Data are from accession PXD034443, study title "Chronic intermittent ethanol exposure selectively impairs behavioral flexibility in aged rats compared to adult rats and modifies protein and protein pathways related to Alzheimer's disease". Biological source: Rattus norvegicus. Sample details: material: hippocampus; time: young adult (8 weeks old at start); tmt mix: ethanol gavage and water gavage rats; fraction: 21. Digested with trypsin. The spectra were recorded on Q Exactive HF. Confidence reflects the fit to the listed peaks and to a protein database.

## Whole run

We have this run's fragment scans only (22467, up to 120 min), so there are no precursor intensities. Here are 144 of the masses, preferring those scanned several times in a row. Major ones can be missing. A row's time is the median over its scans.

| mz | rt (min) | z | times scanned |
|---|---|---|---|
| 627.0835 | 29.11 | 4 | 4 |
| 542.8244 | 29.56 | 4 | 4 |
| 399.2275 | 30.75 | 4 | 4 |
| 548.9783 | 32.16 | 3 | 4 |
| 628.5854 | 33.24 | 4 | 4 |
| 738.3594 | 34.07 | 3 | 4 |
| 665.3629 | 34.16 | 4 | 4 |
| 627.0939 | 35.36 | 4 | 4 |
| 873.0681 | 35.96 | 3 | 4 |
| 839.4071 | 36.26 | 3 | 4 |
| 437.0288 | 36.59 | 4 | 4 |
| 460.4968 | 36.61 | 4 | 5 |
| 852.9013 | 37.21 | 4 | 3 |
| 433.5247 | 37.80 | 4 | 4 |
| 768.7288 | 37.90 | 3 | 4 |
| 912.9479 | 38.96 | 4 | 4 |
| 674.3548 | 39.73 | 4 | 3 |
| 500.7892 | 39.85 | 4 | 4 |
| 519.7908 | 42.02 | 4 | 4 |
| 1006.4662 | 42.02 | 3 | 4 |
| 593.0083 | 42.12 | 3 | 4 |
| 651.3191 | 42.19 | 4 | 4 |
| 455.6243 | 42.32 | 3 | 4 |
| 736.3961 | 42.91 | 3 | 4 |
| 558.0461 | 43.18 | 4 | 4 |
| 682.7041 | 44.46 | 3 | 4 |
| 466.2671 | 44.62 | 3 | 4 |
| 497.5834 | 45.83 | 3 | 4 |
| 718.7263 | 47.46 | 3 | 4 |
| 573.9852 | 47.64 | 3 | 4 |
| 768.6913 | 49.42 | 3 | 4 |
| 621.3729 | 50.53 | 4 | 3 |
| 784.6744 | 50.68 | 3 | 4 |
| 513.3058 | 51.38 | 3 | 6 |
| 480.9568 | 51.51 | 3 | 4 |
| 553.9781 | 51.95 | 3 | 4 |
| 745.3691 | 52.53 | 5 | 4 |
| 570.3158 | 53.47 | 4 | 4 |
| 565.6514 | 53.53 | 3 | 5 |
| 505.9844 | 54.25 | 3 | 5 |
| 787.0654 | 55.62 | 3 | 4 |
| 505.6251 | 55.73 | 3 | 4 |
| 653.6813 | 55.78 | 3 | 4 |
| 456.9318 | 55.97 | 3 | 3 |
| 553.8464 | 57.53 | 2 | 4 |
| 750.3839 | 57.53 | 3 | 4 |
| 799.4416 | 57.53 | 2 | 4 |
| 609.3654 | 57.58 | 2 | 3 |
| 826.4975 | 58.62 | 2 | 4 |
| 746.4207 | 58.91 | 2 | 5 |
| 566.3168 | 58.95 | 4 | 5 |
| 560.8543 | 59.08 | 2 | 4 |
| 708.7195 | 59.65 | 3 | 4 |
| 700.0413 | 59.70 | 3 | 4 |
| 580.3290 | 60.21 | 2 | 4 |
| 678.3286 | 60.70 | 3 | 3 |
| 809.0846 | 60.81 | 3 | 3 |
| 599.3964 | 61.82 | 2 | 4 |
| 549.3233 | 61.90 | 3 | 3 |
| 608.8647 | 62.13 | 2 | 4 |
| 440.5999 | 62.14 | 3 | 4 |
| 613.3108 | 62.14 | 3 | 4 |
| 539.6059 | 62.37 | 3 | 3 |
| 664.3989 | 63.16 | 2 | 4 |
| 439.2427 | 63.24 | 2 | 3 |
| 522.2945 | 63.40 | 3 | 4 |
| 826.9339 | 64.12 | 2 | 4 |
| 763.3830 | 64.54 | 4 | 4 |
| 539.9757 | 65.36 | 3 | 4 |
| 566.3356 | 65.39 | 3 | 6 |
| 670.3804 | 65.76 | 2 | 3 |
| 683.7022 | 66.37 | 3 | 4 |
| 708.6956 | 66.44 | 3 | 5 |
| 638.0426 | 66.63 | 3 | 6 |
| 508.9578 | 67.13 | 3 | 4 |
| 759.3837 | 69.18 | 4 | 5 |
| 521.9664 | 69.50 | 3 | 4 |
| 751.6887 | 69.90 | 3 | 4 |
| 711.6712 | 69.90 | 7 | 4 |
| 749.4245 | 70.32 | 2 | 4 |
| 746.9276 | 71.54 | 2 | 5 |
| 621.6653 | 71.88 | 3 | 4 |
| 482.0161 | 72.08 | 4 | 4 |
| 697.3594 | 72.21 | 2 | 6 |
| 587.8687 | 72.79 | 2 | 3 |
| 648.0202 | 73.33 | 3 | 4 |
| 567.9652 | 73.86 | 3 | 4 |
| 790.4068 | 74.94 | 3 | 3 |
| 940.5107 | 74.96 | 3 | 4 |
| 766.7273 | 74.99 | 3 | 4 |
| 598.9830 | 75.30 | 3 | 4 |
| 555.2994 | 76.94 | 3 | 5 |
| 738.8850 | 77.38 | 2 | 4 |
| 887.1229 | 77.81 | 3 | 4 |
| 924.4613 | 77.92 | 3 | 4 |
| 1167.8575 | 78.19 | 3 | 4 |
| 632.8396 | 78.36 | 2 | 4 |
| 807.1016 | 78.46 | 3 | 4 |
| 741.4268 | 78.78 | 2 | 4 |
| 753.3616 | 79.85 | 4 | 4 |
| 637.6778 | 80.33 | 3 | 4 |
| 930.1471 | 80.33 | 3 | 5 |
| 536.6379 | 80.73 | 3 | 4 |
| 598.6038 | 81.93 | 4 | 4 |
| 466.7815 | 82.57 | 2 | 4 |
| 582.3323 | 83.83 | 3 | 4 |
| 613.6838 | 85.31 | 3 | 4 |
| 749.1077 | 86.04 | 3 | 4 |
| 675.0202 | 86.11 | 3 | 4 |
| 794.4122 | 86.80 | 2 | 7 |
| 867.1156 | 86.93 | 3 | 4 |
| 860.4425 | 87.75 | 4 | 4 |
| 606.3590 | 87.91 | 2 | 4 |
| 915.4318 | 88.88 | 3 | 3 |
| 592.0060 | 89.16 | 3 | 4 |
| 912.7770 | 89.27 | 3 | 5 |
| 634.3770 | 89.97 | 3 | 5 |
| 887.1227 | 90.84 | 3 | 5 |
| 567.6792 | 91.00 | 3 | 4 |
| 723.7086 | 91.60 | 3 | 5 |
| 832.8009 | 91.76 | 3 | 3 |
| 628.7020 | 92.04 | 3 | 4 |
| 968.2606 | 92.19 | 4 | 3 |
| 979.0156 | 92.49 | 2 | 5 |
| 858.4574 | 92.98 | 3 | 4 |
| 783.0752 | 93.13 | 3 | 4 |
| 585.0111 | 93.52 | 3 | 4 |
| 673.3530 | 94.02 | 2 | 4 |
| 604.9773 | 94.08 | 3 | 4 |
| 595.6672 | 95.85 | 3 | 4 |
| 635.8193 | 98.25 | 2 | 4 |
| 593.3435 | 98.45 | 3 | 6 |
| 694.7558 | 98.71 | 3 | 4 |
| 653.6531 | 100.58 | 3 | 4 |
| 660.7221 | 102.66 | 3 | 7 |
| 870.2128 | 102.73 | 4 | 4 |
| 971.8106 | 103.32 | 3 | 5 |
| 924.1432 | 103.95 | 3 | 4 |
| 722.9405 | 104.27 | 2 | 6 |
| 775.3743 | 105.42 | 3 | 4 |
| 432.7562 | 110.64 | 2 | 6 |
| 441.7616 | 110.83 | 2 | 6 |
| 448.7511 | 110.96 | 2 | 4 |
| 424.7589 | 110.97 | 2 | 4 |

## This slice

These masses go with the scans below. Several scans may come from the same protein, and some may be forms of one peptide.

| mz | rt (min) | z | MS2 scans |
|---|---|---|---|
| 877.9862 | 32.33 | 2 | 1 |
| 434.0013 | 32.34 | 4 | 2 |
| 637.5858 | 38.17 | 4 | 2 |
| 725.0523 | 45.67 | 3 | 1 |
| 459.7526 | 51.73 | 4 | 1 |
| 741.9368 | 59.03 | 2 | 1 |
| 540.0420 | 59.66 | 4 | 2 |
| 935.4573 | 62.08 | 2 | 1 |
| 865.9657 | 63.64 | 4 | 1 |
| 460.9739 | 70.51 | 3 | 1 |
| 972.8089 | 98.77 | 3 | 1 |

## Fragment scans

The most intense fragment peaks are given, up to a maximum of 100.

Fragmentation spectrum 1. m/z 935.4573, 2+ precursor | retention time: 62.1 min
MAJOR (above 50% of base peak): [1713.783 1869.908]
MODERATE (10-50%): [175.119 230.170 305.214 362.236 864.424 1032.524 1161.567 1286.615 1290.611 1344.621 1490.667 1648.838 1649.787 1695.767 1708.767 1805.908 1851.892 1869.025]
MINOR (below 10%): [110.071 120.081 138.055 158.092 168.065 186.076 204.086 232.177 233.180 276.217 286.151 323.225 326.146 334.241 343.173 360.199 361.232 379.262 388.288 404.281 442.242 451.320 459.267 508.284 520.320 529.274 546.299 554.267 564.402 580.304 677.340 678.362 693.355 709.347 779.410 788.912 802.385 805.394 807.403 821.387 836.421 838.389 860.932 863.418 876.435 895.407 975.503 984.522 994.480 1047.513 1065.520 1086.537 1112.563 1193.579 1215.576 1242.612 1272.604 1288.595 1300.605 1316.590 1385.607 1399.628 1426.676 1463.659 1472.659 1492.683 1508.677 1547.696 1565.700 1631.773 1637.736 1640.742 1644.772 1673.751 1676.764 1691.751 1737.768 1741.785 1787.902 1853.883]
Candidate peptides: {"[+304.2071]-GW[+31.9898]EEGVAQMSVGQR": "probable, 90%"}
From: Peptidyl-prolyl cis-trans isomerase FKBP1A (Fkbp1a, Q62658)
Peak assignments: y1-NH3 = 158.09, y1 = 175.12, y2-NH3 = 286.15, tag ion = 305.21, a1 = 334.24, y3-NH3 = 343.17, y3 = 360.20, b1 = 362.24, y4-NH3 = 442.24, y4 = 459.27, y5-NH3 = 529.27, y5 = 546.30, b2 = 580.30, y6 = 677.34, b3 = 709.35, y7 = 805.39, b4 = 838.39, y8 = 876.44, b5 = 895.41, y9 = 975.50, b6 = 994.48, y10 = 1032.52, b7-H2O = 1047.51, b7 = 1065.52, y11 = 1161.57, b8 = 1193.58, y12-H2O = 1272.60, y12 = 1290.61, y13-H2O = 1490.67, y13 = 1508.68, parent = 1869.91

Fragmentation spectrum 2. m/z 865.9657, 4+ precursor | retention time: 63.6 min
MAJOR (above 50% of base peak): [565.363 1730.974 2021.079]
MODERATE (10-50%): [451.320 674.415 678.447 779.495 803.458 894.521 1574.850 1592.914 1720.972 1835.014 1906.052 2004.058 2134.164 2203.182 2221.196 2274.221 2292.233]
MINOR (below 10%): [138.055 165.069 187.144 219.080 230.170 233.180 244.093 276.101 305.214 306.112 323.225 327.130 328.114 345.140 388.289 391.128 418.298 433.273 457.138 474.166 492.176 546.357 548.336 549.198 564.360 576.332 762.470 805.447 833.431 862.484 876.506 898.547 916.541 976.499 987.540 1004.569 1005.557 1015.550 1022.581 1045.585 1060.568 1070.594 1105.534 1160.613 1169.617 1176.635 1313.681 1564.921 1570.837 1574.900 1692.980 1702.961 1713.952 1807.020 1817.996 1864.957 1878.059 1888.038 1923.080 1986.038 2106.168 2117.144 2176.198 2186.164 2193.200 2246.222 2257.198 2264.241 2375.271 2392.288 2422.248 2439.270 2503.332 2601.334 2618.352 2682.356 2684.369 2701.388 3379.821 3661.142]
Candidate peptides: {"[+304.2071]-QLQELEDK[+304.2071]QNADISAM[+15.9949]QDTINK[+304.2071]": "secure, 99%"}
From: Neurofilament light polypeptide (Nefl, P19527)
Peak assignments: int. AM[+15.9949] = 219.08, int. QD = 244.09, int. M[+15.9949]Q = 276.10, tag ion = 305.21, int. SAM[+15.9949] = 306.11, int. QDT-H2O = 327.13, int. QDT = 345.14, int. M[+15.9949]QD = 391.13, b1 = 433.27, y1 = 451.32, int. M[+15.9949]QDT = 492.18, b2 = 546.36, y2-NH3 = 548.34, y2 = 565.36, b3 = 674.42, y3 = 678.45, y4-NH3 = 762.47, y4 = 779.50, b4 = 803.46, y5-H2O = 876.51, y5 = 894.52, b5 = 916.54, y6-H2O = 1004.57, y6-NH3 = 1005.56, y6 = 1022.58, b6 = 1045.59, b7 = 1160.61, y7 = 1169.62, a8 = 1564.92, b8-H2O = 1574.90, b8 = 1592.91, a9 = 1692.98, b9-H2O = 1702.96, b9 = 1720.97, a10 = 1807.02, b10-NH3 = 1818.00, b10 = 1835.01, a11 = 1878.06, b11-H2O = 1888.04, b11 = 1906.05, b12-NH3 = 2004.06, b12 = 2021.08, a13 = 2106.17, b13-NH3 = 2117.14, b13 = 2134.16, a14 = 2193.20, b14-H2O = 2203.18, b14 = 2221.20, a15 = 2264.24, b15-H2O = 2274.22, b15 = 2292.23, b16-CH4SO = 2375.27, b16-NH3 = 2422.25, b16 = 2439.27, b17-CH4SO = 2503.33, b18-CH4SO = 2618.35, b18 = 2682.36

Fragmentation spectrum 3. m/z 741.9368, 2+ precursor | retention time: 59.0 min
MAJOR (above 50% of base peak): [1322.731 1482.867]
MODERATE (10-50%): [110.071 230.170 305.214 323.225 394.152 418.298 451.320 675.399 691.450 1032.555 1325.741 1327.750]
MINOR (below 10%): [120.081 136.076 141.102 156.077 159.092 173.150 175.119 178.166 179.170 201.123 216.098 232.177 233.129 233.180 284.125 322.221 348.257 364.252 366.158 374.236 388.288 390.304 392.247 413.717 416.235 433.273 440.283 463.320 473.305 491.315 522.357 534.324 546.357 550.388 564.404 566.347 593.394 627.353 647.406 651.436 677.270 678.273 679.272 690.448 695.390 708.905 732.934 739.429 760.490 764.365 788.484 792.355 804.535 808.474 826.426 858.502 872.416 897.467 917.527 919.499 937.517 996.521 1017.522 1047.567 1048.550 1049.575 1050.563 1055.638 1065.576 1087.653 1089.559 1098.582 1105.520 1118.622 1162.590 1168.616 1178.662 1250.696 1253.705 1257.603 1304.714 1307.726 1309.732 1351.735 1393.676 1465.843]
Candidate peptides: {"[+304.2071]-LQELEDK[+304.2071]": "secure, 99%"}
From: Neurofilament light polypeptide (Nefl, P19527)
Peak assignments: tag ion = 305.21, a1 = 390.30, b1 = 418.30, y1 = 451.32, b2 = 546.36, y2 = 566.35, a3 = 647.41, b3 = 675.40, y3 = 695.39, parent-H2O++ = 732.93, a4 = 760.49, b4 = 788.48, y4 = 808.47, b5 = 917.53, y5-H2O = 919.50, y5 = 937.52, b6 = 1032.56, y6-H2O = 1047.57, y6-NH3 = 1048.55, y6 = 1065.58, parent = 1482.87

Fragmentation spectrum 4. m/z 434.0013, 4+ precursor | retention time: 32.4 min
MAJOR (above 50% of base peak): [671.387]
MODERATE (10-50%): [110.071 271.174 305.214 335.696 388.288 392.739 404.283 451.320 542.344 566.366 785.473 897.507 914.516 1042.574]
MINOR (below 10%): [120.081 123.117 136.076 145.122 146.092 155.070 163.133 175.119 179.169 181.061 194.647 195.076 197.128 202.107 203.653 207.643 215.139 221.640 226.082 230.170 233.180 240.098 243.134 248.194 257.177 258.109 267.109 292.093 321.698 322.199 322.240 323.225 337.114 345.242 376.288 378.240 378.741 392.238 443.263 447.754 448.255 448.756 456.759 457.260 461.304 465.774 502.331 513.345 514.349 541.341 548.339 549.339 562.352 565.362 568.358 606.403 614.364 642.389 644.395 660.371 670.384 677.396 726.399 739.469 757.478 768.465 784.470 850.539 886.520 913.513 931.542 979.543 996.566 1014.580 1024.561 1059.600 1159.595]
Candidate peptides: {"[+304.2071]-VHELEQQNK[+304.2071]": "secure, 99%"}
From: Neurofilament light polypeptide (Nefl, P19527)
Peak assignments: imm H = 110.07, b2++ = 271.17, tag ion = 305.21, b3++ = 335.70, a1 = 376.29, b4++ = 392.24, b1 = 404.28, b5-H2O++ = 447.75, y1 = 451.32, b5++ = 456.76, a2 = 513.35, b2 = 541.34, y2-NH3 = 548.34, y2 = 565.36, a3 = 642.39, b3 = 670.38

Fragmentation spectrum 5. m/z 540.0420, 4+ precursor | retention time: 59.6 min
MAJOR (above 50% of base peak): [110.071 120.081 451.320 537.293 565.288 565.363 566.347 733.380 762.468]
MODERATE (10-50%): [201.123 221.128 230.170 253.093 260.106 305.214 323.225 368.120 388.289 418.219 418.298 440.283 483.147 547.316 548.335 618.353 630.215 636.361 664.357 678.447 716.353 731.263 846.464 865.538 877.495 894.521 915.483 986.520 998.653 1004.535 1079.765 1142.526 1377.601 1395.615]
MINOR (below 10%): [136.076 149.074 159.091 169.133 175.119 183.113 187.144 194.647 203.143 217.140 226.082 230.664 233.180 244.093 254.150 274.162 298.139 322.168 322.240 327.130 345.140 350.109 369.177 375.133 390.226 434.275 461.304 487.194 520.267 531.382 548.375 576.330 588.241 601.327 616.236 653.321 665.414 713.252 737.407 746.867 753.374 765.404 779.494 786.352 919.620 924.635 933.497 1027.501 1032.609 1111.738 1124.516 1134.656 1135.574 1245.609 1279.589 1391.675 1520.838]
Relative to scan 2, the neutral mass is about 1303.69 Da lighter. Shared peaks include scan 2's y1, y2, y3, y4 and y5. Shifted by that mass: scan 2's b16 to 1135.57 (b8 here).
Candidate peptides: {"[+304.2071]-QNADISAMQDTINK[+304.2071]": "secure, 99%"}
From: Neurofilament light polypeptide (Nefl, P19527)
Peak assignments: tag ion = 305.21, int. QDT-H2O = 327.13, int. QDT = 345.14, int. MQD = 375.13, y1 = 451.32, b2 = 547.32, y2-NH3 = 548.34, y2 = 565.36, b3-NH3 = 601.33, b3 = 618.35, y3 = 678.45, b4-NH3 = 716.35, b4 = 733.38, y4-NH3 = 762.47, y4 = 779.49, b5 = 846.46, y5-NH3 = 877.50, y5 = 894.52, b6-H2O = 915.48, b6 = 933.50, b7-H2O = 986.52, b7 = 1004.54, b8 = 1135.57

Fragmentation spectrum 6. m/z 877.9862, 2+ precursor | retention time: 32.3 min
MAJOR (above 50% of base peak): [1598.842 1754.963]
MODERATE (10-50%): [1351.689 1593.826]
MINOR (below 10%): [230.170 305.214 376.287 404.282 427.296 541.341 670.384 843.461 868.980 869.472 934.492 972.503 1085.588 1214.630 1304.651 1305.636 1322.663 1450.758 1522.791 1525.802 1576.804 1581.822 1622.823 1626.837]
Candidate peptides: {"[+304.2071]-VHELEQQNK[+304.2071] + a sodium ion in place of a proton (+21.982 Da) (site open)": "uncertain, 40%"}
From: Neurofilament light polypeptide (Nefl, P19527), if the peptide is right
Peak assignments: tag ion = 305.21, a1 = 376.29, b1 = 404.28, b2 = 541.34, b3 = 670.38, parent-H2O++ = 868.98, parent-NH3++ = 869.47, b5 = 934.49, y5 = 972.50, y6 = 1085.59, y7 = 1214.63, b8 = 1304.65, y8 = 1351.69, parent = 1754.96

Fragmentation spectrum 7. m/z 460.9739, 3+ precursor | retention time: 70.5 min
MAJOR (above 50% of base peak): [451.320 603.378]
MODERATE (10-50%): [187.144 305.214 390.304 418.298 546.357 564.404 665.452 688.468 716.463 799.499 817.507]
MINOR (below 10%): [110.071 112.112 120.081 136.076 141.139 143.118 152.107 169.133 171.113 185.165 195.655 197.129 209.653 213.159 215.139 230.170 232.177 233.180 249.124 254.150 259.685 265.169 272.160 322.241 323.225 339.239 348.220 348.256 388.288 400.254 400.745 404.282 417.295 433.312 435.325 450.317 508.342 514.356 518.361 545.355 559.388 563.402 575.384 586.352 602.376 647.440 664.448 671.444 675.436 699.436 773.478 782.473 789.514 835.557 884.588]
Candidate peptides: {"[+304.2071]-LQGLTLK[+304.2071]": "secure, 99%"}
From: Glutamate receptor ionotropic, delta-1 (Grid1, Q62640)
Peak assignments: int. GL-CO = 143.12, int. GL = 171.11, int. LT-CO = 187.14, int. LT-H2O = 197.13, int. LT = 215.14, int. GLT-H2O = 254.15, int. GLT = 272.16, tag ion = 305.21, a1 = 390.30, b1 = 418.30, y1-H2O = 433.31, y1 = 451.32, a2 = 518.36, b2 = 546.36, y2 = 564.40, a3 = 575.38, b3-NH3 = 586.35, b3 = 603.38, y3-H2O = 647.44, y3 = 665.45, a4 = 688.47, b4-NH3 = 699.44, b4 = 716.46, a5 = 789.51, b5-H2O = 799.50, b5 = 817.51, y5 = 835.56

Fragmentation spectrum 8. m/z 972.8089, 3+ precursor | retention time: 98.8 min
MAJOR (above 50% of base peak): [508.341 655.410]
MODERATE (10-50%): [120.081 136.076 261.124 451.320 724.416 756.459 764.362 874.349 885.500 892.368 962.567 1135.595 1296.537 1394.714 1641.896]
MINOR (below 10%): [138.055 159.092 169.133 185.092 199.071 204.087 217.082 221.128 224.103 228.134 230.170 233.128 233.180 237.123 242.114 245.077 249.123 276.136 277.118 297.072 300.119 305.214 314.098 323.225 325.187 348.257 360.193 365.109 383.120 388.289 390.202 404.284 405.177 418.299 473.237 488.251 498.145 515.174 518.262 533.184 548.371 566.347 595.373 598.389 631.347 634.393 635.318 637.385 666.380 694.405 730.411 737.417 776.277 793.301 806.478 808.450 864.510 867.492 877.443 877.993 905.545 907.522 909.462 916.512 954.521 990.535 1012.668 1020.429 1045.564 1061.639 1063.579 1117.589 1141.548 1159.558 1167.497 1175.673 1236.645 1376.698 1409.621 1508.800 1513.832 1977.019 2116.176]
Candidate peptides: {"EDSSNPYVQFEILGTTYSETFGK[+304.2071]": "secure, 99%"}
From: Glutamate receptor ionotropic, delta-1 (Grid1, Q62640)
Peak assignments: imm F = 120.08, imm Y = 136.08, a2 = 217.08, int. TF-CO = 221.13, int. VQ = 228.13, int. PY-CO = 233.13, b2 = 245.08, int. TF = 249.12, int. PY = 261.12, int. QF = 276.14, int. FE = 277.12, tag ion = 305.21, b3-H2O = 314.10, int. PYV = 360.19, int. FEI = 390.20, int. QFE = 405.18, y1 = 451.32, int. PYVQ = 488.25, y2 = 508.34, b5-H2O = 515.17, int. QFEI = 518.26, b5 = 533.18, int. PYVQF = 635.32, y3 = 655.41, y4 = 756.46, int. PYVQFE = 764.36, b7-NH3 = 776.28, b7 = 793.30, y5-H2O = 867.49, y5 = 885.50, b8 = 892.37, y6-H2O = 954.52, b9 = 1020.43, y7-H2O = 1117.59, y7 = 1135.60, b10 = 1167.50, y8 = 1236.65, b11 = 1296.54, y10-H2O = 1376.70, y10 = 1394.71, b12 = 1409.62

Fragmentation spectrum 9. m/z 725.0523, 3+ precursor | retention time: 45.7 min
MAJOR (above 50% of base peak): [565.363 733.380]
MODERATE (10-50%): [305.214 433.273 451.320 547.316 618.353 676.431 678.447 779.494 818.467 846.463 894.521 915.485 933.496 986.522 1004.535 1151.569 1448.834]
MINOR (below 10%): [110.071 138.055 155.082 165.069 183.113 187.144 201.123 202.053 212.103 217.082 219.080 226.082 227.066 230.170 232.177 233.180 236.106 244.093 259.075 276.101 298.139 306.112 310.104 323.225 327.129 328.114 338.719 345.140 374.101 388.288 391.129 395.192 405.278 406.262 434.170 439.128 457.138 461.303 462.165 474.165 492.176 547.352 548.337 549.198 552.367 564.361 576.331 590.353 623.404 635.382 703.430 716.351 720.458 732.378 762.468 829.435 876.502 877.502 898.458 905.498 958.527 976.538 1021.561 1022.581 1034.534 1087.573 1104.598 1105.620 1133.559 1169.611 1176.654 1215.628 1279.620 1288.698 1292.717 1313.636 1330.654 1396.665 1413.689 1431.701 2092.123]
Compared with scan 5, this peptide measures about 16.00 Da heavier. The peaks in common include that scan's b5, b6, b7, y1, y2, y3, y4 and y5. Shifted by that mass: scan 5's b8 to 1151.57.
Candidate peptides: {"[+304.2071]-QNADISAM[+15.9949]QDTINK[+304.2071]": "secure, 99%"}
From: Neurofilament light polypeptide (Nefl, P19527)
Peak assignments: int. IS-H2O = 183.11, int. IS = 201.12, int. DT = 217.08, int. AM[+15.9949] = 219.08, int. QD = 244.09, int. M[+15.9949]Q = 276.10, tag ion = 305.21, int. SAM[+15.9949] = 306.11, int. QDT-H2O = 327.13, int. QDT = 345.14, int. M[+15.9949]QD = 391.13, a1 = 405.28, b1 = 433.27, int. SAM[+15.9949]Q = 434.17, y1 = 451.32, int. AM[+15.9949]QD = 462.17, int. M[+15.9949]QDT = 492.18, b2 = 547.32, y2-H2O = 547.35, y2-NH3 = 548.34, y2 = 565.36, a3 = 590.35, b3 = 618.35, y3 = 678.45, b4-NH3 = 716.35, b4 = 733.38, y4-NH3 = 762.47, y4 = 779.49, a5 = 818.47, b5-NH3 = 829.44, b5 = 846.46, y5-H2O = 876.50, y5-NH3 = 877.50, y5 = 894.52, a6 = 905.50, b6-H2O = 915.49, b6 = 933.50, a7 = 976.54, b7-H2O = 986.52, b7 = 1004.54, y6 = 1022.58, b8-CH4SO = 1087.57, y7-CH4SO = 1105.62, b8-H2O = 1133.56, b8 = 1151.57, y7 = 1169.61, y8-CH4SO = 1176.65, b9-CH4SO = 1215.63, b9 = 1279.62, b10-CH4SO = 1330.65, b11-CH4SO = 1431.70

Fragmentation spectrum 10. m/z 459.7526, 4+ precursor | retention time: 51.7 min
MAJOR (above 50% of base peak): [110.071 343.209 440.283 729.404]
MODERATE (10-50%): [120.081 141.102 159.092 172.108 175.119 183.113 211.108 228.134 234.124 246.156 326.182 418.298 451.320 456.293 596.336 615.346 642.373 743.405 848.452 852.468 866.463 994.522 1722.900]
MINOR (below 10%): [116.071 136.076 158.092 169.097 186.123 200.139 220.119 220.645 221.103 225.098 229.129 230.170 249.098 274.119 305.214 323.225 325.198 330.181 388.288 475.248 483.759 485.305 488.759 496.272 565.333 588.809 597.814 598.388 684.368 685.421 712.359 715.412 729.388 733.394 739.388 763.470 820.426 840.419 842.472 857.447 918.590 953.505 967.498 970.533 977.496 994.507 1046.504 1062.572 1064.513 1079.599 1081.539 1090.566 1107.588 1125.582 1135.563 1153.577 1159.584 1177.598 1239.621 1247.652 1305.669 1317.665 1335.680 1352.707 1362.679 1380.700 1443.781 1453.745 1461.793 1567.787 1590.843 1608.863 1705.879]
Candidate peptides: {"[+304.2071]-LNFYQHSWLPAR": "secure, 99%"}
From: MYG1 exonuclease (Myg1, Q641W2)
Peak assignments: imm H = 110.07, imm F = 120.08, imm Y = 136.08, int. PA-CO = 141.10, y1-NH3 = 158.09, imm W = 159.09, int. PA = 169.10, y3++ = 172.11, y1 = 175.12, int. HS = 225.10, y2-NH3 = 229.13, y2 = 246.16, int. SW = 274.12, tag ion = 305.21, y3-H2O = 325.20, y3-NH3 = 326.18, y3 = 343.21, b1 = 418.30, y4 = 456.29, y8-H2O++ = 488.76, b7-H2O++ = 588.81, b7++ = 597.81, y5 = 642.37, y6 = 729.40, b4 = 842.47, y7-H2O = 848.45, y7 = 866.46, b5-NH3 = 953.51, b5 = 970.53, y8-NH3 = 977.50, y8 = 994.52, a6 = 1079.60, b6-NH3 = 1090.57, b6 = 1107.59, b7-NH3 = 1177.60, a8 = 1352.71, b8-H2O = 1362.68, b8 = 1380.70, b10 = 1590.84

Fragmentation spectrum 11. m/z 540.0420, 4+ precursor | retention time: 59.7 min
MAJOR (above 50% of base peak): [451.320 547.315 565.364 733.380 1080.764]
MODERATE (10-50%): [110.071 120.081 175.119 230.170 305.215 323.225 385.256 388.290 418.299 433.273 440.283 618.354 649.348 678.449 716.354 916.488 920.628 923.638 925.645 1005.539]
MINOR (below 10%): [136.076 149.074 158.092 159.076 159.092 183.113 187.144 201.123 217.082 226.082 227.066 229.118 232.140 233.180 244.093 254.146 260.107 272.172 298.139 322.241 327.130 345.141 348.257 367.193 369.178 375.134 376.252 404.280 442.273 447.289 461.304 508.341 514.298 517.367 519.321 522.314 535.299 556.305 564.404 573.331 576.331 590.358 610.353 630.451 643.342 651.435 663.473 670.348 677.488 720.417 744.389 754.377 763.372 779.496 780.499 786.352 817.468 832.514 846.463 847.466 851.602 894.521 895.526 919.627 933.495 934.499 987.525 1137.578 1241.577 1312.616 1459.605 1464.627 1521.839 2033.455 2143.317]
Same precursor as scan 5 and at about the same time. The peaks in common include scan 5's b4, b5, b6, y1, y2, y3, y4 and y5.
Candidate peptides: {"[+304.2071]-QNADISAMQDTINK[+304.2071]": "secure, 99%"}
From: Neurofilament light polypeptide (Nefl, P19527)
Peak assignments: tag ion = 305.22, int. QDT-H2O = 327.13, int. QDT = 345.14, int. MQD = 375.13, b1 = 433.27, y1 = 451.32, a2 = 519.32, b2 = 547.32, y2 = 565.36, a3 = 590.36, b3 = 618.35, y3 = 678.45, b4-NH3 = 716.35, b4 = 733.38, y4 = 779.50, b5 = 846.46, y5 = 894.52, b6 = 933.50

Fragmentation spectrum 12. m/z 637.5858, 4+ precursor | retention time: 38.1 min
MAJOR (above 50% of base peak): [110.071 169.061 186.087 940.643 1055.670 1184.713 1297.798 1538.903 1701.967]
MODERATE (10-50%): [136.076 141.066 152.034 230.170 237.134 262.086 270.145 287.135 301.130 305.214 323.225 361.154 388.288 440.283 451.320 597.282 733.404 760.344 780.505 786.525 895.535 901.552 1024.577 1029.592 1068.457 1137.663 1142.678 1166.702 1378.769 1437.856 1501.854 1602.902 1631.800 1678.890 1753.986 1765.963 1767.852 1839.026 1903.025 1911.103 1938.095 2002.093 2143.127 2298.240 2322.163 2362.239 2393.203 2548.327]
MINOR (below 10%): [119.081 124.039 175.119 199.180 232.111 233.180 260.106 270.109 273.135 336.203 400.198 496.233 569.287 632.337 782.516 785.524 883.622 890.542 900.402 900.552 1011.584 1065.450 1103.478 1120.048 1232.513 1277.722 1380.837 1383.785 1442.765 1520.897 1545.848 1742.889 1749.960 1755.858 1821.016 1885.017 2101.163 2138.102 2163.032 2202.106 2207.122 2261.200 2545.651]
Candidate peptides: {"GQTC[+57.0215]VVHYTGM[+15.9949]LEDGK[+304.2071]K[+304.2071]": "secure, 98%"}
From: Peptidyl-prolyl cis-trans isomerase FKBP1A (Fkbp1a, Q62658)
Peak assignments: imm H = 110.07, imm Y = 136.08, b2-NH3 = 169.06, b2 = 186.09, int. C[+57.0215]V-CO = 232.11, int. VH = 237.13, int. C[+57.0215]V = 260.11, int. TC[+57.0215] = 262.09, b3-NH3 = 270.11, int. HY-CO = 273.14, b3 = 287.14, int. HY = 301.13, tag ion = 305.21, int. VVH = 336.20, int. TC[+57.0215]V = 361.15, int. VHY = 400.20, y1 = 451.32, int. C[+57.0215]VVH = 496.23, y2 = 883.62, y3 = 940.64, y4 = 1055.67, y5-H2O = 1166.70, y5 = 1184.71, b11-H2O = 1232.51, y6 = 1297.80, y7-CH4SO = 1380.84, y8-CH4SO = 1437.86, y8 = 1501.85, y9-CH4SO = 1538.90, y9 = 1602.90, y10-CH4SO = 1701.97, y10 = 1765.96, y11-CH4SO = 1839.03, y11-H2O = 1885.02, y11 = 1903.03, y12-CH4SO = 1938.10, y12 = 2002.09, y13 = 2101.16, y14 = 2261.20, y15-CH4SO = 2298.24, y15 = 2362.24

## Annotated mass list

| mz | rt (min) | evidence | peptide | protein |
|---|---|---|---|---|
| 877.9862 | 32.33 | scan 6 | [+304.2071]-VHELEQQNK[+304.2071] plus a sodium ion in place of a proton (+21.982 Da), site not determined (only a guess) | Nefl, if the peptide is right |
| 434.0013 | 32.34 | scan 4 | [+304.2071]-VHELEQQNK[+304.2071] | Nefl |
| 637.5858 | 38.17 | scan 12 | GQTC[+57.0215]VVHYTGM[+15.9949]LEDGK[+304.2071]K[+304.2071] | Fkbp1a |
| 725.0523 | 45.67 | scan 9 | [+304.2071]-QNADISAM[+15.9949]QDTINK[+304.2071] | Nefl |
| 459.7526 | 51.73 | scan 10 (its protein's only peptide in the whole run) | [+304.2071]-LNFYQHSWLPAR | Myg1 (rests on one peptide) |
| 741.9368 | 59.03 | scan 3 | [+304.2071]-LQELEDK[+304.2071] | Nefl |
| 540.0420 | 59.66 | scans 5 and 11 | [+304.2071]-QNADISAMQDTINK[+304.2071] | Nefl |
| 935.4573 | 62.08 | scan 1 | [+304.2071]-GW[+31.9898]EEGVAQMSVGQR | Fkbp1a |
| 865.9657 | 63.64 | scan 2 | [+304.2071]-QLQELEDK[+304.2071]QNADISAM[+15.9949]QDTINK[+304.2071] | Nefl |
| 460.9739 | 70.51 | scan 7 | [+304.2071]-LQGLTLK[+304.2071] | Grid1 |
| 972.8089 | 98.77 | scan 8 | EDSSNPYVQFEILGTTYSETFGK[+304.2071] | Grid1 |

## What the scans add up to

- Scans 1 and 12: 2 peptides of Peptidyl-prolyl cis-trans isomerase FKBP1A (Fkbp1a, Q62658). These scans cover residues 20-36 and 59-72 of its 108 residues.
- Scans 2, 3, 4, 5, 9 and 11: 4 peptides of Neurofilament light polypeptide (Nefl, P19527). These scans cover residues 108-116 and 333-354 of its 542 residues. Scan 6 may belong here too.
- Scans 7 and 8: 2 peptides of Glutamate receptor ionotropic, delta-1 (Grid1, Q62640). These scans cover residues 385-407 and 434-440 of its 1009 residues.